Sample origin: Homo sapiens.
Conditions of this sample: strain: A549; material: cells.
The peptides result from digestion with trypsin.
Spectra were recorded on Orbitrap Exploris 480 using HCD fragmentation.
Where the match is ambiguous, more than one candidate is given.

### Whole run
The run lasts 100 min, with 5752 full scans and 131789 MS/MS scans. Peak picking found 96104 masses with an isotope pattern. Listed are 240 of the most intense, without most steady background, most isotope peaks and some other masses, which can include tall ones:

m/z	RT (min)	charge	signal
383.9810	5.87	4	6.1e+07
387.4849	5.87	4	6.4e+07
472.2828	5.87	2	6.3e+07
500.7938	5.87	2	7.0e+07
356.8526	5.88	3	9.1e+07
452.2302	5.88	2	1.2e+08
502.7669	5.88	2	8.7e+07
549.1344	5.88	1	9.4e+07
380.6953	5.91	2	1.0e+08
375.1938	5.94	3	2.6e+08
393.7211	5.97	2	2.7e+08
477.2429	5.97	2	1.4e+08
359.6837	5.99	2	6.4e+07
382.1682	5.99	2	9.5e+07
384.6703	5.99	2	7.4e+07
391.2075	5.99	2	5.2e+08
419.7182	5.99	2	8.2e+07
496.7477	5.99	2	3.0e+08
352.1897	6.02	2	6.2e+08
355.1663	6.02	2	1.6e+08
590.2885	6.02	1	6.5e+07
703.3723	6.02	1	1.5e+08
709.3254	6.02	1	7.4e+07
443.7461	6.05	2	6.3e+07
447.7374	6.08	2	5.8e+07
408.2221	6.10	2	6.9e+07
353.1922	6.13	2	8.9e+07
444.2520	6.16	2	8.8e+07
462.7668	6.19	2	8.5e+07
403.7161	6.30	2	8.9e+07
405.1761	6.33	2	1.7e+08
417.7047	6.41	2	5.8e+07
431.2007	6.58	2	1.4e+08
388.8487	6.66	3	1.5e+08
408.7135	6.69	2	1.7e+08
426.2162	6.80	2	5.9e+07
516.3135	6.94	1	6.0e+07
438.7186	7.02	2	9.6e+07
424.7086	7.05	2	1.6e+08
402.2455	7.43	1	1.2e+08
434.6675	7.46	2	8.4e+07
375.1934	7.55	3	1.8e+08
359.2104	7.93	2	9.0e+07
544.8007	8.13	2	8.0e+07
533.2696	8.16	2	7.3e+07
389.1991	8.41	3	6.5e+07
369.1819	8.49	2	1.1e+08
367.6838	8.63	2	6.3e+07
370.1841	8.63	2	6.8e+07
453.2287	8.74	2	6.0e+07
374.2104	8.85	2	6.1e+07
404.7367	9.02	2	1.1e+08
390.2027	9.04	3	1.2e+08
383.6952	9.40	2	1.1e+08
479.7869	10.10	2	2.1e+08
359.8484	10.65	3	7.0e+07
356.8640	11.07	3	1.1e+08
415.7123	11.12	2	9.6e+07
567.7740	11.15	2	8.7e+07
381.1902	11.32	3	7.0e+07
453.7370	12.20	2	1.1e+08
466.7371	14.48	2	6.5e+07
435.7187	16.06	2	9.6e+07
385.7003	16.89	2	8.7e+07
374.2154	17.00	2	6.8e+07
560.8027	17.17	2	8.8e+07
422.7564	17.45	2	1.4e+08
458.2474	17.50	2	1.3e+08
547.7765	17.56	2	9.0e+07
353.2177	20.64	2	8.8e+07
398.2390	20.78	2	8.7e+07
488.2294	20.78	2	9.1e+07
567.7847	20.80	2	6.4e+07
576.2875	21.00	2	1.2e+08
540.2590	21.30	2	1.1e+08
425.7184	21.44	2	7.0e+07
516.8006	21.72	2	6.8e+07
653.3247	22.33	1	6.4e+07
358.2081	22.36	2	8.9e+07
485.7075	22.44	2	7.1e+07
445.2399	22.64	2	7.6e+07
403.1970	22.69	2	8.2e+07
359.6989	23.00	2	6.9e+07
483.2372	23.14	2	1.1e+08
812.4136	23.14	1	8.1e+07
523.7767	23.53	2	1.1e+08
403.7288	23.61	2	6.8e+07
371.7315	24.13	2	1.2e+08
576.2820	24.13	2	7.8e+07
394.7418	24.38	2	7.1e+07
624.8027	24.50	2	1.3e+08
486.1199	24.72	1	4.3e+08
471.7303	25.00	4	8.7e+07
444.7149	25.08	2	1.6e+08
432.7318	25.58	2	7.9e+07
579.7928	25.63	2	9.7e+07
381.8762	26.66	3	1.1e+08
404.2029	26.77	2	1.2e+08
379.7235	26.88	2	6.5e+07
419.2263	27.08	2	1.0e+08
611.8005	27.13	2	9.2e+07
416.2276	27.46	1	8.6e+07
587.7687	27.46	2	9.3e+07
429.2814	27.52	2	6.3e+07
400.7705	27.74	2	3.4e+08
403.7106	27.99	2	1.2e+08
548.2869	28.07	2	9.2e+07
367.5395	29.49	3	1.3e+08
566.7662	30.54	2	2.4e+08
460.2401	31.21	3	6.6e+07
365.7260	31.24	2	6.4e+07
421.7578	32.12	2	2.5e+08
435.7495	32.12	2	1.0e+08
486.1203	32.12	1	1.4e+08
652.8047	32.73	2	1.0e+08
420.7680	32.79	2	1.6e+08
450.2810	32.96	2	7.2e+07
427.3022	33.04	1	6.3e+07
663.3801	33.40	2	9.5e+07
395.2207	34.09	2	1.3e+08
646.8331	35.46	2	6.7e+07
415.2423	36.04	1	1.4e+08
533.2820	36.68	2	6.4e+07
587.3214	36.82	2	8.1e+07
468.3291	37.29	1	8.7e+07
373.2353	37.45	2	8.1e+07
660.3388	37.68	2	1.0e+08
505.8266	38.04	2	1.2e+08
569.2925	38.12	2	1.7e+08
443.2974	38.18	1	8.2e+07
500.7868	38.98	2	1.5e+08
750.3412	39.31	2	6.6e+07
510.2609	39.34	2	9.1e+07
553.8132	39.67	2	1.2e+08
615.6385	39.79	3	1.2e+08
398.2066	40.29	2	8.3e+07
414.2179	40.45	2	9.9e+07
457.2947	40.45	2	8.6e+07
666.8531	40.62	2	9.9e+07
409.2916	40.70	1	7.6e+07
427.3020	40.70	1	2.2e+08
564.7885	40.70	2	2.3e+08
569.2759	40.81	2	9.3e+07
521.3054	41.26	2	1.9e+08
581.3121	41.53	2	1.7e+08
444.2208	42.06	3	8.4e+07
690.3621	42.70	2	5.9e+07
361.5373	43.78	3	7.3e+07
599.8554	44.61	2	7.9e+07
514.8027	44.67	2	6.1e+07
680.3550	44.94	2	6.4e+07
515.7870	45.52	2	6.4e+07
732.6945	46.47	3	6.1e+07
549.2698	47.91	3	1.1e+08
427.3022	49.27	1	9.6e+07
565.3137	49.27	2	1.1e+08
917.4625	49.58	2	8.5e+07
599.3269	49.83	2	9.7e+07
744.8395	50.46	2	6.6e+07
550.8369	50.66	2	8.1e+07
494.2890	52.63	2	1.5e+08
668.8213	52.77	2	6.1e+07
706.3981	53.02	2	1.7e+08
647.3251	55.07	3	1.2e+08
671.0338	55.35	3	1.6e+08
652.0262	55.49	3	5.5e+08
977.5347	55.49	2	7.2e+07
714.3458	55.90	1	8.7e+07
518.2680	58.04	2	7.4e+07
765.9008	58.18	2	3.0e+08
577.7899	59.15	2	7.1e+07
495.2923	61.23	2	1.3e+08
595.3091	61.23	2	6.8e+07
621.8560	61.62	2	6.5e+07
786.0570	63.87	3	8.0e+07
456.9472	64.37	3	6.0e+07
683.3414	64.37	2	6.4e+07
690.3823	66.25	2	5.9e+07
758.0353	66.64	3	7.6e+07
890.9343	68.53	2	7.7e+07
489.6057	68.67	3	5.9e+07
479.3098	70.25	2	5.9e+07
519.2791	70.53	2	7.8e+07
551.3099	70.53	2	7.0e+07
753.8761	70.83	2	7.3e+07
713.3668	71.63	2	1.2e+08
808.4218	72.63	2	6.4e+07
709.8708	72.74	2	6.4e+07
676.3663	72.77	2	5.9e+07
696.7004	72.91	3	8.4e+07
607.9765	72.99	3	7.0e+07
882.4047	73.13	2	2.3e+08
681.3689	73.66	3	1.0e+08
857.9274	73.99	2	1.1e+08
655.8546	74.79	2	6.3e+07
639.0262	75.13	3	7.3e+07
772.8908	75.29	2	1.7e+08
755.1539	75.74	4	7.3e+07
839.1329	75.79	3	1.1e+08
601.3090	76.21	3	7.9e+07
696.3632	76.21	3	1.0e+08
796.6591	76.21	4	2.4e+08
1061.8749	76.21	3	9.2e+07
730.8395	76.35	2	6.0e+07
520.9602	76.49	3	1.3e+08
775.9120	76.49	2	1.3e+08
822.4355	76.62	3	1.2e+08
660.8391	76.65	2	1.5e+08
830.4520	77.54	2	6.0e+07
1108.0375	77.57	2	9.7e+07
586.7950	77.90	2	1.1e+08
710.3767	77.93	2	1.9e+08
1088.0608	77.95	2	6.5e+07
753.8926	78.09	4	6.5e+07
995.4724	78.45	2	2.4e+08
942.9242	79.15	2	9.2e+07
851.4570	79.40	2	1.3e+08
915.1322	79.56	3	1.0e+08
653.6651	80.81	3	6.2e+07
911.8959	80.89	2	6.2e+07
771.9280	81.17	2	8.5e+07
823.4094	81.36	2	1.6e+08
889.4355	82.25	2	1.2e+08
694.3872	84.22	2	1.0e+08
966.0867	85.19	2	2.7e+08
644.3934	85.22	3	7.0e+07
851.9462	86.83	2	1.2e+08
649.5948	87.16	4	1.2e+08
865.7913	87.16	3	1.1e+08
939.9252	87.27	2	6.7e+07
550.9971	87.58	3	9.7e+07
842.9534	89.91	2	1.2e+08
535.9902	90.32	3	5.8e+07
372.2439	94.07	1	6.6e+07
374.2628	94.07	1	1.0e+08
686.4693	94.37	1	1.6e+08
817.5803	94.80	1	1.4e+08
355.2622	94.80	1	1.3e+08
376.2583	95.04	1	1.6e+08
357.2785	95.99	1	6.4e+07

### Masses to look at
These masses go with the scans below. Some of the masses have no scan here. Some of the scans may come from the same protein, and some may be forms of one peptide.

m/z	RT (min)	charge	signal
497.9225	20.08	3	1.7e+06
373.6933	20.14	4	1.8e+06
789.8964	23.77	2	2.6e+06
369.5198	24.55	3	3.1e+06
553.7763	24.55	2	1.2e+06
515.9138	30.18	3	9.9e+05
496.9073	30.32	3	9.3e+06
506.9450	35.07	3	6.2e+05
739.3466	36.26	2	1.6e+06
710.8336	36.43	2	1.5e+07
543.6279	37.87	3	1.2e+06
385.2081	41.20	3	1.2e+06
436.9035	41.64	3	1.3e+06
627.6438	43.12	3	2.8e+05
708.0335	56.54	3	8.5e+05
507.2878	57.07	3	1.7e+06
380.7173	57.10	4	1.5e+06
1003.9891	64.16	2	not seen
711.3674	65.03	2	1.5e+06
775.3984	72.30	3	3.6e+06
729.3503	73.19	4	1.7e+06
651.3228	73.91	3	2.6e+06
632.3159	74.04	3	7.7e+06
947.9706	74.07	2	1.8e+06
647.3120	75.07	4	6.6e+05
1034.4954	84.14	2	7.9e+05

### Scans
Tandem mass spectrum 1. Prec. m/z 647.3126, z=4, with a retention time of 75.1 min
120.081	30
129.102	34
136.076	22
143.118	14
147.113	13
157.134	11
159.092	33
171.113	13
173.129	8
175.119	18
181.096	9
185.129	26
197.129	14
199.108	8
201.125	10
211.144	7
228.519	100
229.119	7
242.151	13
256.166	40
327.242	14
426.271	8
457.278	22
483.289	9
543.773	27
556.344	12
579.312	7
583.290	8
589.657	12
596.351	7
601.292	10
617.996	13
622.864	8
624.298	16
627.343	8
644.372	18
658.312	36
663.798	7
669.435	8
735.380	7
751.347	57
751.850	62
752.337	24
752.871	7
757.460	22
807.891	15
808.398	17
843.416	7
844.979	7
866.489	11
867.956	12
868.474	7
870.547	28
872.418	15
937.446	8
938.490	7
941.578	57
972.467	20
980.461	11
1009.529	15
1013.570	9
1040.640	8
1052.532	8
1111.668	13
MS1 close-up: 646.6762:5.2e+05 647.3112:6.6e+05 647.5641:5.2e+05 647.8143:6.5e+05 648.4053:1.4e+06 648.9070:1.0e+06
Peptide matches:
* KALDQASEEIWNDFREAAEAHR | 90%
Peak assignments:
ion	m/z
y1	175.119
y5	583.290
y9^2	543.773
y10^2	601.292
y11^2	658.312
y12^2	751.347
y13^2	807.891
y14^2	872.418
y16^2	980.461
b6	627.343
b8	843.416
b9	972.467
immonium F	120.081
immonium W	159.092
y12^2 13C	751.850
y13^2 13C	808.398

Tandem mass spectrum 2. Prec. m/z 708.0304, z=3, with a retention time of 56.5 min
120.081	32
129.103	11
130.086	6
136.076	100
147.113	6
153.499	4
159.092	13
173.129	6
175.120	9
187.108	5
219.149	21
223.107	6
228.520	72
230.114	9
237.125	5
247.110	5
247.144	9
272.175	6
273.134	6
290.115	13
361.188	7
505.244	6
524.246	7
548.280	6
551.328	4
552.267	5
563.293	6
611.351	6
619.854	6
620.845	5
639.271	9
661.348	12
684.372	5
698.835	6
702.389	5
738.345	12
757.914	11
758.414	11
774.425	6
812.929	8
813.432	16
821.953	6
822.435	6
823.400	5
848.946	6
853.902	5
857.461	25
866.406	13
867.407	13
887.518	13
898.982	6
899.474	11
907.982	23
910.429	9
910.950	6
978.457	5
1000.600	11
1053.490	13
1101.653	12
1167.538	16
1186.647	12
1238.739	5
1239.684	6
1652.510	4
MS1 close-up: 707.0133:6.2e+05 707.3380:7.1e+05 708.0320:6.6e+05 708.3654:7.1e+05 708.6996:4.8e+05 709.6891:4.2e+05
Peptide matches:
* GSYTAQFEHTILLRPTC(+57.02)K | 99%
Peak assignments:
ion	m/z
y1	147.113
y4	505.244
y5	661.348
y6	774.425
y7	887.518
y8	1000.600
y9	1101.653
y9^2	551.328
y10^2	619.854
y11^2	684.372
y12^2	757.914
y13^2	821.953
y14^2	857.461
y15^2	907.982
y1-H2O	129.103
y1-NH3	130.086
y10-NH3^2	611.351
y13-H2O^2	812.929
y13-NH3^2	813.432
y15-H2O^2	898.982
b3-H2O	290.115
b15-H2O^2	848.946
b16-H2O^2	899.474
immonium F	120.081
immonium Y	136.076
y12^2 13C	758.414
Looks chimeric with: FVNWQVDGEYR, charge 2, m/z 706.83; its peaks: y1 175.120, b2 247.144, b3 361.188, y4 524.246, y5 639.271, y6 738.345, y7 866.406

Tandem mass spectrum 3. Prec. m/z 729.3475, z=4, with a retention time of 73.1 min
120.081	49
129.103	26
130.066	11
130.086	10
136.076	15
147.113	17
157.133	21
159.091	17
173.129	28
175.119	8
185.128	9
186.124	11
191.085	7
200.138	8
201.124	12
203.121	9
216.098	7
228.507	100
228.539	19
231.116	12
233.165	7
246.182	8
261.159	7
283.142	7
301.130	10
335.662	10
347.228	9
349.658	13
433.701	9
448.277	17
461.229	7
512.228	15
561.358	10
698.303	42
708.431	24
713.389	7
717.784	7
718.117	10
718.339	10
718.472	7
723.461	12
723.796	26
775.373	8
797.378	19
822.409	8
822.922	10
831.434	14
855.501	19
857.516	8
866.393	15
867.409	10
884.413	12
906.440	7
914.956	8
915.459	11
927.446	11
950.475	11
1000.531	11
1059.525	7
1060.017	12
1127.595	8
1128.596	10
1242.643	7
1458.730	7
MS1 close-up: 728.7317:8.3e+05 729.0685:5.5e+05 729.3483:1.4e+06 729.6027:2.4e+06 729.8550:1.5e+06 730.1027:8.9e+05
Peptide matches:
* HYGPGWVSMANAGKDTN(+0.98)GSQFFITTVK | 80%
* HYGPGWVSMANAGKDTNGSQ(+0.98)FFITTVK | 15%
The peaks do not settle the modification site.
Peak assignments for the leading candidate:
ion	m/z
y1	147.113
y2	246.182
y3	347.228
y4	448.277
y5	561.358
y6	708.431
y7	855.501
y10	1127.595
y11	1242.643
y13	1458.730
y15^2	822.409
y17^2	914.956
y18^2	950.475
y20^2	1059.525
b2	301.130
b5	512.228
b6	698.303
b6^2	349.658
b7	797.378
b8	884.413
y1-H2O	129.103
y1-NH3	130.086
y17-NH3^2	906.440
b8-H2O	866.393
b8-H2O^2	433.701
internal-TV-CO	173.129
internal-GK	186.124
internal-TV	201.124
internal-SQ	216.098
internal-FI-CO	233.165
internal-FI	261.159
immonium F	120.081
immonium Y	136.076
immonium W	159.091
y17^2 13C	915.459
y10 13C	1128.596

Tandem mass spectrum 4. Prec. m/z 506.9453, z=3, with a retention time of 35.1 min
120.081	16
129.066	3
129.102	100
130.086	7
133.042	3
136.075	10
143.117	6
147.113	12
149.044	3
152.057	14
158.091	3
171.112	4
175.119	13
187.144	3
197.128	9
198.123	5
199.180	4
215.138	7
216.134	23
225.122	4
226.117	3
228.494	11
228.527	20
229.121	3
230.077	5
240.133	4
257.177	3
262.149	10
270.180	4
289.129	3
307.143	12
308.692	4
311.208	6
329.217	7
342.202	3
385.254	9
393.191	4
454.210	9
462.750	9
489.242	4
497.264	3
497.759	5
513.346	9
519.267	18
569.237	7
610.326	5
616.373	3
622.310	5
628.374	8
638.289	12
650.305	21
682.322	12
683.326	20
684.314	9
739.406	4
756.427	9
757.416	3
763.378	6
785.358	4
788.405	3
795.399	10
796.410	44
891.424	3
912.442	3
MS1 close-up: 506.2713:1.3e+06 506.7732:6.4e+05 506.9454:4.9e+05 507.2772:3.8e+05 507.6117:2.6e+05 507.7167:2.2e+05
Peptide matches:
* RFSQMLQDKPLR | 99%
Peak assignments:
ion	m/z
y1	175.119
y3	385.254
y4	513.346
y4^2	257.177
y5	628.374
y6	756.427
b4	519.267
b5	650.305
b6	763.378
y1-NH3	158.091
y6-NH3	739.406
a5	622.310
immonium F	120.081

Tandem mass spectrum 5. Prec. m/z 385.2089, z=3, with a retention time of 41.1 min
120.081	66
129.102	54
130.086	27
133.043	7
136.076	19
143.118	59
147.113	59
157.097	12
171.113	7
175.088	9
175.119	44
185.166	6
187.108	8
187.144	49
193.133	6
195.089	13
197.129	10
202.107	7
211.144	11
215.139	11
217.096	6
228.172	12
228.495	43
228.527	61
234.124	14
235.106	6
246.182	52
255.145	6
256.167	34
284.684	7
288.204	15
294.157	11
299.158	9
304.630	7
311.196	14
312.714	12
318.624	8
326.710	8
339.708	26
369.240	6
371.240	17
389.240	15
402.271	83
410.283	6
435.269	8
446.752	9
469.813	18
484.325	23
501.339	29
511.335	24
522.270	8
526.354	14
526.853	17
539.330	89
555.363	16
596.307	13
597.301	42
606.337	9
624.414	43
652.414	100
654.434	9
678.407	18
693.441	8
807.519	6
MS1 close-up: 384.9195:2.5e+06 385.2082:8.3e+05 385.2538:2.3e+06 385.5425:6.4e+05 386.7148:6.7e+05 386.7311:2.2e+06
Peptide matches:
* NFDVGHVPIR | 99%
Peak assignments:
ion	m/z
y1	175.119
y2	288.204
y3^2	193.133
y4	484.325
y5^2	311.196
y6	678.407
y6^2	339.708
y7^2	389.240
y8^2	446.752
a2	234.124
immonium F	120.081
Looks chimeric with: TLRPALVGVVK, charge 3, m/z 384.92; its peaks: y1 147.113, b2 215.139, y2 246.182, b3 371.240, y4 402.271, y5 501.339, b5 539.330, b6 652.414

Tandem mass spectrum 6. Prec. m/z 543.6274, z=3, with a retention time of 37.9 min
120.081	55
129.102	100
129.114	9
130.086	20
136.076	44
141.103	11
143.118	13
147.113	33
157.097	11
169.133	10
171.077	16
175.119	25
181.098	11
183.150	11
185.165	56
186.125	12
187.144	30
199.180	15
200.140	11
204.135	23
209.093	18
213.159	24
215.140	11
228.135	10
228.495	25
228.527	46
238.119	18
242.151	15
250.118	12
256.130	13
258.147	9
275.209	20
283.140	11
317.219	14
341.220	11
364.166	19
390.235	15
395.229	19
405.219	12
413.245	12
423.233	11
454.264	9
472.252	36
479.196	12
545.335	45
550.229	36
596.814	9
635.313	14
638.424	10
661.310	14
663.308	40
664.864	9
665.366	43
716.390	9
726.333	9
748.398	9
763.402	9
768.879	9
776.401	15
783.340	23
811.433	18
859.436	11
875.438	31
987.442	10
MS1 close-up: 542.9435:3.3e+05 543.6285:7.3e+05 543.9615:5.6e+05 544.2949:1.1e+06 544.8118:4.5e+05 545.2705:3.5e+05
Peptide matches:
* DK(+57.02)PLKDVIIADC(+57.02)GK | 40%
* D(+57.02)KPLKDVIIADC(+57.02)GK | 15%
* (+57.02)-DKPLKDVIIADC(+57.02)GK | 10%
* DKPLK(+57.02)DVIIADC(+57.02)GK | 5%
The peaks do not settle the modification site.
Peak assignments for the leading candidate:
ion	m/z
y1	147.113
y2	204.135
y3	364.166
y4	479.196
y5	550.229
y6	663.308
y7	776.401
y12^2	664.864
y1-H2O	129.102
y1-NH3	130.086
y2-H2O	186.125
b2-H2O	283.140

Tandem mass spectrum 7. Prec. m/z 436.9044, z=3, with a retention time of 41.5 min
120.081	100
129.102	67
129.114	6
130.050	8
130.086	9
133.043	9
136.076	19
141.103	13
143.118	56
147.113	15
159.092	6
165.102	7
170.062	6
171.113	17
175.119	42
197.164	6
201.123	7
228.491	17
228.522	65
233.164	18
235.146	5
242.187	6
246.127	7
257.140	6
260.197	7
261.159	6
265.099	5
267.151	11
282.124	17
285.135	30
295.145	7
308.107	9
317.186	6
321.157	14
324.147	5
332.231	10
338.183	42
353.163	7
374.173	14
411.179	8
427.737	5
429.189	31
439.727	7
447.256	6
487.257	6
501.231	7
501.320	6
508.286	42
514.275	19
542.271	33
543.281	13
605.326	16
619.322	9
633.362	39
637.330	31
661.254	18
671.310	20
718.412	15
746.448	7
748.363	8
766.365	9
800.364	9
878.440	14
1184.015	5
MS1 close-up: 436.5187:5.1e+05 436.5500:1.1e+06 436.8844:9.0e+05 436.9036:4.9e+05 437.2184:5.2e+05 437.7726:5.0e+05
Peptide matches:
* AVIFC(+57.02)LSADK(+57.02)K | 70%
Peak assignments:
ion	m/z
y1	147.113
y2	332.231
y3	447.256
y5	605.326
y6	718.412
y7	878.440
y7^2	439.727
b2	171.113
y1-H2O	129.102
y1-NH3	130.086
a2	143.118
immonium F	120.081
immonium C(cam)	133.043

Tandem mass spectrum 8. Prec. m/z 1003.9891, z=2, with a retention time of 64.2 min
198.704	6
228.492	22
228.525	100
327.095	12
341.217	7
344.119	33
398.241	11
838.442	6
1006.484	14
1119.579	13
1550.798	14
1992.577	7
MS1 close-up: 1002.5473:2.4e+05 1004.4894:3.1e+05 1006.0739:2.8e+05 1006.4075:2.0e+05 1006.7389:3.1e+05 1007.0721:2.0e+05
Peptide matches:
* DGSLEVTGQ(+0.98)LGEVMKESAR | 40%
* DGSLEVTGQLGEVMKESAR selected as M+1 | 20%
Either deamidation, or the instrument picked a heavier isotope.
Peak assignments for the leading candidate:
ion	m/z
y9	1006.484
y10	1119.579

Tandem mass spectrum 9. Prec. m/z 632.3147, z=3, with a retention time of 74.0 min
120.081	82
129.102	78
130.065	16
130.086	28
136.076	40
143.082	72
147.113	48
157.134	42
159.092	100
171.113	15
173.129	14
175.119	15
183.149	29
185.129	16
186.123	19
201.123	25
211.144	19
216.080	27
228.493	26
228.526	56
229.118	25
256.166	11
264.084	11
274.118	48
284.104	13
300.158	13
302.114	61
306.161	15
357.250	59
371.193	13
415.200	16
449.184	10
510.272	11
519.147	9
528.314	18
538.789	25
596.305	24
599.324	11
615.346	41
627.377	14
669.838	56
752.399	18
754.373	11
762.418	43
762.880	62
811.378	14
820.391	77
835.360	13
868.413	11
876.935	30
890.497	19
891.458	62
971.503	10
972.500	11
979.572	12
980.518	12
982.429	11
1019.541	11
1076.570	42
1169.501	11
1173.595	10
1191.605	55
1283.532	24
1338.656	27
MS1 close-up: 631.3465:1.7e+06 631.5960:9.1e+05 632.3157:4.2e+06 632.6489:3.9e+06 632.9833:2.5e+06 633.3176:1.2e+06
Peptide matches:
* AAIDWFDGKEFSGNPIK | 99%
Peak assignments:
ion	m/z
y1	147.113
y3	357.250
y5	528.314
y6	615.346
y7	762.418
y8	891.458
y10	1076.570
y10^2	538.789
y11	1191.605
y11^2	596.305
y12^2	669.838
y13^2	762.880
y14^2	820.391
y15^2	876.935
b2	143.082
b3	256.166
b4	371.193
y1-H2O	129.102
y1-NH3	130.086
y11-H2O	1173.595
y13-NH3^2	754.373
y15-NH3^2	868.413
internal-AI-CO	157.134
internal-PI-CO	183.149
internal-AI	185.129
internal-GK	186.123
internal-ID-CO	201.123
internal-PI	211.144
internal-ID	229.118
internal-DW-CO	274.118
internal-AID	300.158
internal-DW	302.114
internal-IDW	415.200
internal-DWF	449.184
immonium F	120.081
immonium W	159.092

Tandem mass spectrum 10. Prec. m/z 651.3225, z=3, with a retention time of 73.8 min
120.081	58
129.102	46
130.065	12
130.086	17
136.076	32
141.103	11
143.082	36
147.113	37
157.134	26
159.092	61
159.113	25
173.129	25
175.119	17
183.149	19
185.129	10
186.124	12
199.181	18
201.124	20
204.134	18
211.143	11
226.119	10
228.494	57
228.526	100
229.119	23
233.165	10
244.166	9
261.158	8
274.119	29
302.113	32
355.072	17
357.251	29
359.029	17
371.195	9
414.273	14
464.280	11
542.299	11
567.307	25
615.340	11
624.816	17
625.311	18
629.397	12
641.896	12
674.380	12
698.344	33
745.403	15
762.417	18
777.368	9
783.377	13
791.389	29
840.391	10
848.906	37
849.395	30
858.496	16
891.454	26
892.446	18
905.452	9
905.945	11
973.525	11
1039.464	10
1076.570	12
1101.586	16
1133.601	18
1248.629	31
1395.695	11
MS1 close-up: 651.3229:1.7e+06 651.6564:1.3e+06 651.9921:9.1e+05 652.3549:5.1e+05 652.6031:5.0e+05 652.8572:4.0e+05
Against scan 9, the neutral mass is about 57.02 Da heavier. Shared peaks include that scan's b2, b4, y1, y3, y6, y7 and y8. Moved by the same mass, divided by the ion's charge: scan 9's y10 to 1133.601, y10^2 to 567.307, y11 to 1248.629, y11^2 to 624.816, y12^2 to 698.344.
Peptide matches:
* AAIDWFDGK(+57.02)EFSGNPIK | 85%
Peak assignments:
ion	m/z
y1	147.113
y3	357.251
y6	615.340
y7	762.417
y8	891.454
y9	1076.570
y10	1133.601
y10^2	567.307
y11	1248.629
y11^2	624.816
y12	1395.695
y12^2	698.344
y13^2	791.389
y14^2	848.906
y15^2	905.452
b2	143.082
b4	371.195
y1-H2O	129.102
y1-NH3	130.086
y14-NH3^2	840.391
immonium F	120.081
immonium W	159.092

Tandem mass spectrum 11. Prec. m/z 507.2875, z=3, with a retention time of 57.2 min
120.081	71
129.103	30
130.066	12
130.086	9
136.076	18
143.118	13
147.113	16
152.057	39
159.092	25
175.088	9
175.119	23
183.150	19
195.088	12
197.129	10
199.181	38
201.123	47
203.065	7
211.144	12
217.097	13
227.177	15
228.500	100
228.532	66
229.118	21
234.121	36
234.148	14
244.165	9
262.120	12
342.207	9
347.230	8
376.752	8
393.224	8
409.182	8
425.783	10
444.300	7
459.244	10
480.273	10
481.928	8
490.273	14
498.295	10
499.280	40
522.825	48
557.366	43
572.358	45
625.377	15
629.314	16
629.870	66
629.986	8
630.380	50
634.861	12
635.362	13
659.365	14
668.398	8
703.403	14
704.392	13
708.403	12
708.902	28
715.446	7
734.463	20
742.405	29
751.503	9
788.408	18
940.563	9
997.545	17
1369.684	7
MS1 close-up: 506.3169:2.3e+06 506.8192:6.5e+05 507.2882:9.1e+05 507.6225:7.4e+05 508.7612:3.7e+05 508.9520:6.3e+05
Compared with scan 5, this peptide measures about 366.24 Da heavier. The peaks in common include scan 5's y1. Moved by the same mass, divided by the ion's charge: scan 5's y6^2 to 522.825 (y9^2 here), y7^2 to 572.358 (y10^2 here), y8^2 to 629.870 (y11^2 here).
Peptide matches:
* NFDVGHVPIRLPR | 99%
Peak assignments:
ion	m/z
y1	175.119
y6	751.503
y7^2	425.783
y9^2	522.825
y10^2	572.358
y11^2	629.870
y12^2	703.403
b2	262.120
y6-NH3	734.463
a2	234.121
internal-VGHV	393.224
internal-DVGH	409.182
immonium F	120.081

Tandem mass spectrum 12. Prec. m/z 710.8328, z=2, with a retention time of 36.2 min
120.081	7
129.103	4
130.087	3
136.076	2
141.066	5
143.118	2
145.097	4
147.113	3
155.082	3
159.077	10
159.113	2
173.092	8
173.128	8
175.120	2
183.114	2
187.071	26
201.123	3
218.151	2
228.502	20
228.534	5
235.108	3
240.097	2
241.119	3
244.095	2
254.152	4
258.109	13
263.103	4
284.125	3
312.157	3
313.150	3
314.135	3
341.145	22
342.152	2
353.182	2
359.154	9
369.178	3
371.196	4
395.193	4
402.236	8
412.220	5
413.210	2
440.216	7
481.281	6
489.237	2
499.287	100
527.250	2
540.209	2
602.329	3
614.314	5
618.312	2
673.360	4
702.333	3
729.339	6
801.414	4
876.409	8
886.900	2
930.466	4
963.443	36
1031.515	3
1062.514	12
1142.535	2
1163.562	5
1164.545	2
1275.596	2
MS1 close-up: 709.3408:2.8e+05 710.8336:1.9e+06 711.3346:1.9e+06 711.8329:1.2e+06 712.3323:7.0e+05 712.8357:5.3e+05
Peptide matches:
* GEATVSFDDPPSAK | 99%
Peak assignments:
ion	m/z
y1	147.113
y2	218.151
y4	402.236
y5	499.287
y6	614.314
y7	729.339
y8	876.409
y9	963.443
y10	1062.514
y11	1163.562
b2	187.071
b3	258.109
b4	359.154
y1-H2O	129.103
y1-NH3	130.087
y2-NH3	201.123
y5-H2O	481.281
b3-H2O	240.097
b4-H2O	341.145
b5-H2O	440.216
b6-H2O	527.250
a2	159.077
internal-AT-CO	145.097
internal-AT-H2O	155.082
internal-AT	173.092
internal-SF	235.108
internal-PPSA	353.182
immonium F	120.081
Looks chimeric with: FDETEQALANER, charge 2, m/z 711.83; its peaks: y1 175.120, b2 263.103, y5 602.329, y6 673.360, y8 930.466, y9 1031.515

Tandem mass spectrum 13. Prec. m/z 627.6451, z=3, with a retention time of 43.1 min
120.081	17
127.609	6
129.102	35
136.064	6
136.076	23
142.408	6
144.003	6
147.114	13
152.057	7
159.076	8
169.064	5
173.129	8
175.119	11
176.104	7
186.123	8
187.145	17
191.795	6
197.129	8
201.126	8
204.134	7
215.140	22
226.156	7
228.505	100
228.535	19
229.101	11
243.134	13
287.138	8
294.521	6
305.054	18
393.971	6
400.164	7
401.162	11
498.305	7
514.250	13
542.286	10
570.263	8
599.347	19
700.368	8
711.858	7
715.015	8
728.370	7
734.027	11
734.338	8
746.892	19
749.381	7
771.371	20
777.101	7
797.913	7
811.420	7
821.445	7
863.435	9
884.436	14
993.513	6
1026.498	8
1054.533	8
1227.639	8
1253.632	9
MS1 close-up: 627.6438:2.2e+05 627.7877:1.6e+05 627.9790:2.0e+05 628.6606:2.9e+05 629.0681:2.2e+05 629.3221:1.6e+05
Peptide matches:
* TGQPMINLYTD(+57.02)RETGK | 20%
* TGQPMINLYTDRE(+57.02)TGK | 20%
The peaks do not settle the modification site.
Peak assignments for the leading candidate:
ion	m/z
y1	147.114
y2	204.134
y7	863.435
y8	1026.498
y10	1253.632
y12^2	749.381
y13^2	797.913
b2	159.076
b3	287.138
y1-H2O	129.102
immonium Y	136.076

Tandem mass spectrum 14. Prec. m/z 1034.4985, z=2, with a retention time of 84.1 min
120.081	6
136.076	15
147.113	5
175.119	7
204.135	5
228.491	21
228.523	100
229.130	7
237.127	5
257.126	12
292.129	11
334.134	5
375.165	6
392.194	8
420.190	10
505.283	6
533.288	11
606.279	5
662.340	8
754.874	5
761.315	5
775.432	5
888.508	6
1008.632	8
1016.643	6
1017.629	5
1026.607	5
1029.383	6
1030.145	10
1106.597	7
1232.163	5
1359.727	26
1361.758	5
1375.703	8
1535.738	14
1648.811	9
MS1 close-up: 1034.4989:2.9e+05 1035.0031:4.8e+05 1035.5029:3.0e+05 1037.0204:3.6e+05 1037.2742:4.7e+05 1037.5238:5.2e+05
Peptide matches:
* GAGAYIC(+57.02)GEETALIESIEGK | 99%
Peak assignments:
ion	m/z
y1	147.113
y2	204.135
y5	533.288
y6	662.340
y7	775.432
y8	888.508
y13	1375.703
y14	1535.738
y15	1648.811
b4	257.126
b5	420.190
a4	229.130
a5	392.194
internal-GAY	292.129
immonium Y	136.076

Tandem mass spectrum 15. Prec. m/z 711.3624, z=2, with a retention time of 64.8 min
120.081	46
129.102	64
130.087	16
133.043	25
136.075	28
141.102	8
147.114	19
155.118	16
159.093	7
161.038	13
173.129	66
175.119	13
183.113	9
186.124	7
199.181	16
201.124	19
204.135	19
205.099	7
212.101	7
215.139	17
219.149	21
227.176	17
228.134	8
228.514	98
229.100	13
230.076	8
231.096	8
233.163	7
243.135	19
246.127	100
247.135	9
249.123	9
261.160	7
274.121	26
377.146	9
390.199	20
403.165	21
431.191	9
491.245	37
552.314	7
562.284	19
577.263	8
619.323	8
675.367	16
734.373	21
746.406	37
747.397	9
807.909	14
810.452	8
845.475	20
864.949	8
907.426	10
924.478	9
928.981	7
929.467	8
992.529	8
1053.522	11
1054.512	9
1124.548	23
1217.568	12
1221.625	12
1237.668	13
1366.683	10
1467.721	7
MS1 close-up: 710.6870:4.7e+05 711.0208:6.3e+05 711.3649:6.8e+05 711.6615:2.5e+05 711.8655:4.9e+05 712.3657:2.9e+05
Peptide matches:
* TVDNFVALATGE(+57.02)K | 70%
Peak assignments:
ion	m/z
y1	147.114
y3	390.199
y4	491.245
y5	562.284
y6	675.367
y7	746.406
y8	845.475
y11	1221.625
b2	201.124
b5	577.263
y1-H2O	129.102
y1-NH3	130.087
b2-H2O	183.113
a2	173.129
internal-DNF	377.146
immonium F	120.081

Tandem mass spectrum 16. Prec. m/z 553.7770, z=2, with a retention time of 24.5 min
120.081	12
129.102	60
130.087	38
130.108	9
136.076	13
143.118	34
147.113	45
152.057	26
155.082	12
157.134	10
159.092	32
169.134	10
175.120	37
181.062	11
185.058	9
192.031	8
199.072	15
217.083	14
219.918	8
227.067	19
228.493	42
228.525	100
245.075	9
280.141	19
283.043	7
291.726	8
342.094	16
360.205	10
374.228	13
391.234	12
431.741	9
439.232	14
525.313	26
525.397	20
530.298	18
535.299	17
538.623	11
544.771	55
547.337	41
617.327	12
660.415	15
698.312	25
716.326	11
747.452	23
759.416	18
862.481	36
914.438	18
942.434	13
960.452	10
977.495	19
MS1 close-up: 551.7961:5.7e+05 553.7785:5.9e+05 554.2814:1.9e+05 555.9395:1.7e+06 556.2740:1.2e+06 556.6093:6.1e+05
Peptide matches:
* EDDSIRPFK | 99%
Peak assignments:
ion	m/z
y1	147.113
y3	391.234
y4	547.337
y5	660.415
y6	747.452
y6^2	374.228
y7	862.481
y7^2	431.741
y8	977.495
b2	245.075
b6	716.326
b8	960.452
y1-H2O	129.102
y1-NH3	130.087
b2-H2O	227.067
b3-H2O	342.094
b6-H2O	698.312
b8-H2O	942.434
a2	217.083
precursor-H2O^2	544.771
immonium F	120.081
y1-H2O 13C	130.108

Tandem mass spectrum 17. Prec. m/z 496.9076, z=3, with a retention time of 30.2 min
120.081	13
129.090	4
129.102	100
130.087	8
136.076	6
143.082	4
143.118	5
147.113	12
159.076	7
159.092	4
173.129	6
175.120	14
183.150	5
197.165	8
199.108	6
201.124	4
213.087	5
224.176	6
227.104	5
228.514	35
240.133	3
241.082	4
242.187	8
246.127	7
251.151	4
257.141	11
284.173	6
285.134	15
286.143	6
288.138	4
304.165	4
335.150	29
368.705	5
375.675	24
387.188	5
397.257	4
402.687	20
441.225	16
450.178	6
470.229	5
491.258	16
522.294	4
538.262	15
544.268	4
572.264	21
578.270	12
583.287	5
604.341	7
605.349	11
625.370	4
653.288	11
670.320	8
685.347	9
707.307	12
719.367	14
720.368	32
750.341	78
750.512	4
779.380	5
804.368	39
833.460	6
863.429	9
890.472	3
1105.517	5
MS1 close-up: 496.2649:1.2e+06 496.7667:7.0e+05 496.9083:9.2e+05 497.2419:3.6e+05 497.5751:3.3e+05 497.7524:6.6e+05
Peptide matches:
* HFVGMLPEKDC(+57.02)R | 99%
Peak assignments:
ion	m/z
y1	175.120
y2	335.150
y3	450.178
y4	578.270
y5	707.307
y6	804.368
y6^2	402.687
y9	1105.517
b2	285.134
b4	441.225
b5	572.264
b6	685.347
a2	257.141
a5	544.268
internal-VGM	288.138
internal-FVG	304.165
immonium F	120.081
Looks chimeric with: TGIDLGTTGR, charge 2, m/z 495.76; its peaks: b2 159.076, b4 387.188, y5 491.258, y6 604.341, y7 719.367

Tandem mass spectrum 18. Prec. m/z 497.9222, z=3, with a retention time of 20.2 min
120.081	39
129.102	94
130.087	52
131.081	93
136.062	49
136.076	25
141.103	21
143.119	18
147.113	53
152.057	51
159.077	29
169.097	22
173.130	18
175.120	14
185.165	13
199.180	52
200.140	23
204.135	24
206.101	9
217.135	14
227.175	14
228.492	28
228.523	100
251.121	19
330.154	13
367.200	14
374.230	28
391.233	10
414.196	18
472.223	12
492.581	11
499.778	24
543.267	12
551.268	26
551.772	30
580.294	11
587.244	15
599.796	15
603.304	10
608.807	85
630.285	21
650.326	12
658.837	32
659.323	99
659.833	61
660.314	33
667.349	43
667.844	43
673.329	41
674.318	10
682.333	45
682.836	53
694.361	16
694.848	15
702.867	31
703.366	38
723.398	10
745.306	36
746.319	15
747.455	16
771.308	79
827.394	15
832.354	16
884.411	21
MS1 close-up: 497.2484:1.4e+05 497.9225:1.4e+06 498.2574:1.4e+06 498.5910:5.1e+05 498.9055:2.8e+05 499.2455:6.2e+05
Relative to scan 16, this peptide measures about 385.21 Da heavier. The peaks in common include scan 16's y1, y3, y6 and y6^2. Moved by the same mass: scan 16's b2 to 630.285 (b6 here).
Peptide matches:
* SAAREDDSIRPFK | 99%
Peak assignments:
ion	m/z
y1	147.113
y3	391.233
y6	747.455
y6^2	374.230
y11^2	667.349
y12^2	702.867
b2	159.077
b6	630.285
b7	745.306
b10^2	551.268
b11^2	599.796
b12^2	673.329
y1-H2O	129.102
y1-NH3	130.087
y11-NH3^2	658.837
a2	131.081
immonium F	120.081
b10^2 13C	551.772
y12^2 13C	703.366

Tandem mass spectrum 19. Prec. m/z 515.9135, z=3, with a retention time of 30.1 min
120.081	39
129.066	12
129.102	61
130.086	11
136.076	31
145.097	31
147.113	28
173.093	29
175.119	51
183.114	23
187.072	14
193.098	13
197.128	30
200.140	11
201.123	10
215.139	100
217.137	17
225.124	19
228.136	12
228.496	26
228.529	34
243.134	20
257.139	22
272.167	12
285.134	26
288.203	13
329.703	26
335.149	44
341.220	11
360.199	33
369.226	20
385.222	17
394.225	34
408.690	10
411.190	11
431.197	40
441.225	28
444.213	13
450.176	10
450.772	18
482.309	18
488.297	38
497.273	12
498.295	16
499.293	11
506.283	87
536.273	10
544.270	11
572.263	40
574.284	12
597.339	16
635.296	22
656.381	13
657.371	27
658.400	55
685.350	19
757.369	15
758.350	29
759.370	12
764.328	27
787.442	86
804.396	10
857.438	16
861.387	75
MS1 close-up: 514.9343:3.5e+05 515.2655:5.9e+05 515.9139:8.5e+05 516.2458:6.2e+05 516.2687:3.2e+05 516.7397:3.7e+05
Against scan 17, this peptide measures about 57.02 Da heavier. Recurring here: scan 17's b2, b4, b5, b6, y1, y2 and y3. Shifted by that mass, divided by the ion's charge: that scan's y4 to 635.296, y5 to 764.328, y6 to 861.387, y6^2 to 431.197.
Peptide matches:
* HFVGMLPEK(+57.02)DC(+57.02)R | 70%
Peak assignments:
ion	m/z
y1	175.119
y2	335.149
y3	450.176
y4	635.296
y5	764.328
y6	861.387
y6^2	431.197
b2	285.134
b4	441.225
b5	572.263
b6	685.350
a2	257.139
a5	544.270
immonium F	120.081

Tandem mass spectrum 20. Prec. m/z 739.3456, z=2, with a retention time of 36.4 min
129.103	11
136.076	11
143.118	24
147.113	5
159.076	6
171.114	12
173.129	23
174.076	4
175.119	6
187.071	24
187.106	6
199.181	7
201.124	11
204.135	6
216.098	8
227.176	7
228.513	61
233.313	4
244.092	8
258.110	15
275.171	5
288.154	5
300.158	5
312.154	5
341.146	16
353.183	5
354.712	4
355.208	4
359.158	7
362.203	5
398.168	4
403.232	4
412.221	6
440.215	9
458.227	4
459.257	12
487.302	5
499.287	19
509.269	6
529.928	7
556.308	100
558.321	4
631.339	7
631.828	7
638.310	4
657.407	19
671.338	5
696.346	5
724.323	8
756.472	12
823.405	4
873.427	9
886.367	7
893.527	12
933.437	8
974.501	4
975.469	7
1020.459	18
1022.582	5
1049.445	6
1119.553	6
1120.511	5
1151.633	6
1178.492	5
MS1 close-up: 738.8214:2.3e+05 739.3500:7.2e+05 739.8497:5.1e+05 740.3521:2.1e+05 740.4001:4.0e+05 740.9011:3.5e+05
Peptide matches: no confident match

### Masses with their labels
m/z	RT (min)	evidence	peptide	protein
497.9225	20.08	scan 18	SAAREDDSIRPFK	EPHX1
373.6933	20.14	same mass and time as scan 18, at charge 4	SAAREDDSIRPFK	EPHX1
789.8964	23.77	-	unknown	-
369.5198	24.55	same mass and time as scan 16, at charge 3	EDDSIRPFK	EPHX1
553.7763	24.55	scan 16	EDDSIRPFK	EPHX1
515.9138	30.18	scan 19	HFVGMLPEK(+57.02)DC(+57.02)R (uncertain)	DSTN, if the peptide is right
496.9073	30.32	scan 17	HFVGMLPEKDC(+57.02)R	DSTN
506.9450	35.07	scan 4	RFSQMLQDKPLR	CCDC86
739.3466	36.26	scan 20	unknown	-
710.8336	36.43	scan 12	GEATVSFDDPPSAK	FUS (or a close relative)
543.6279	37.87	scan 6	DK(+57.02)PLKDVIIADC(+57.02)GK (only a guess)	PPIB, if the peptide is right
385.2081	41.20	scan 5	NFDVGHVPIR	METAP2
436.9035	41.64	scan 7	AVIFC(+57.02)LSADK(+57.02)K (uncertain)	DSTN, if the peptide is right
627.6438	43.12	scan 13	TGQPMINLYTD(+57.02)RETGK (only a guess)	FUS, if the peptide is right
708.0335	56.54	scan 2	GSYTAQFEHTILLRPTC(+57.02)K	METAP2
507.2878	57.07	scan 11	NFDVGHVPIRLPR	METAP2
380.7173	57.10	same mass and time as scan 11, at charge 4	NFDVGHVPIRLPR	METAP2
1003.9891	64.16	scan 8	DGSLEVTGQ(+0.98)LGEVMKESAR (only a guess)	LONP1, if the peptide is right
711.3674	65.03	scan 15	TVDNFVALATGE(+57.02)K (uncertain)	PPIB, if the peptide is right
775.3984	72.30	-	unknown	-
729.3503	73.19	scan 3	HYGPGWVSMANAGKDTN(+0.98)GSQFFITTVK (site uncertain)	PPIB
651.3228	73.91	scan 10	AAIDWFDGK(+57.02)EFSGNPIK	FUS
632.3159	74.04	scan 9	AAIDWFDGKEFSGNPIK	FUS
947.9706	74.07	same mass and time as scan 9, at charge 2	AAIDWFDGKEFSGNPIK	FUS
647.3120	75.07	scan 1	KALDQASEEIWNDFREAAEAHR	METAP2
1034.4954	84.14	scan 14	GAGAYIC(+57.02)GEETALIESIEGK	NDUFV1

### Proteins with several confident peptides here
- Scans 1, 2, 5 and 11: 4 peptides of Methionine aminopeptidase 2 (METAP2, P50579). These scans cover residues 156-177, 386-398 and 452-469 of its 478 residues.
- Scans 9, 10 and 12: 2 peptides of RNA-binding protein FUS (FUS, P35637). These scans cover residues 335-365 of its 526 residues. 1 of the peptides could also come from a close relative. Scan 13 may belong here too.
- Scans 16 and 18: 2 peptides of Epoxide hydrolase 1 (EPHX1, P07099). These scans cover residues 40-52 of its 455 residues.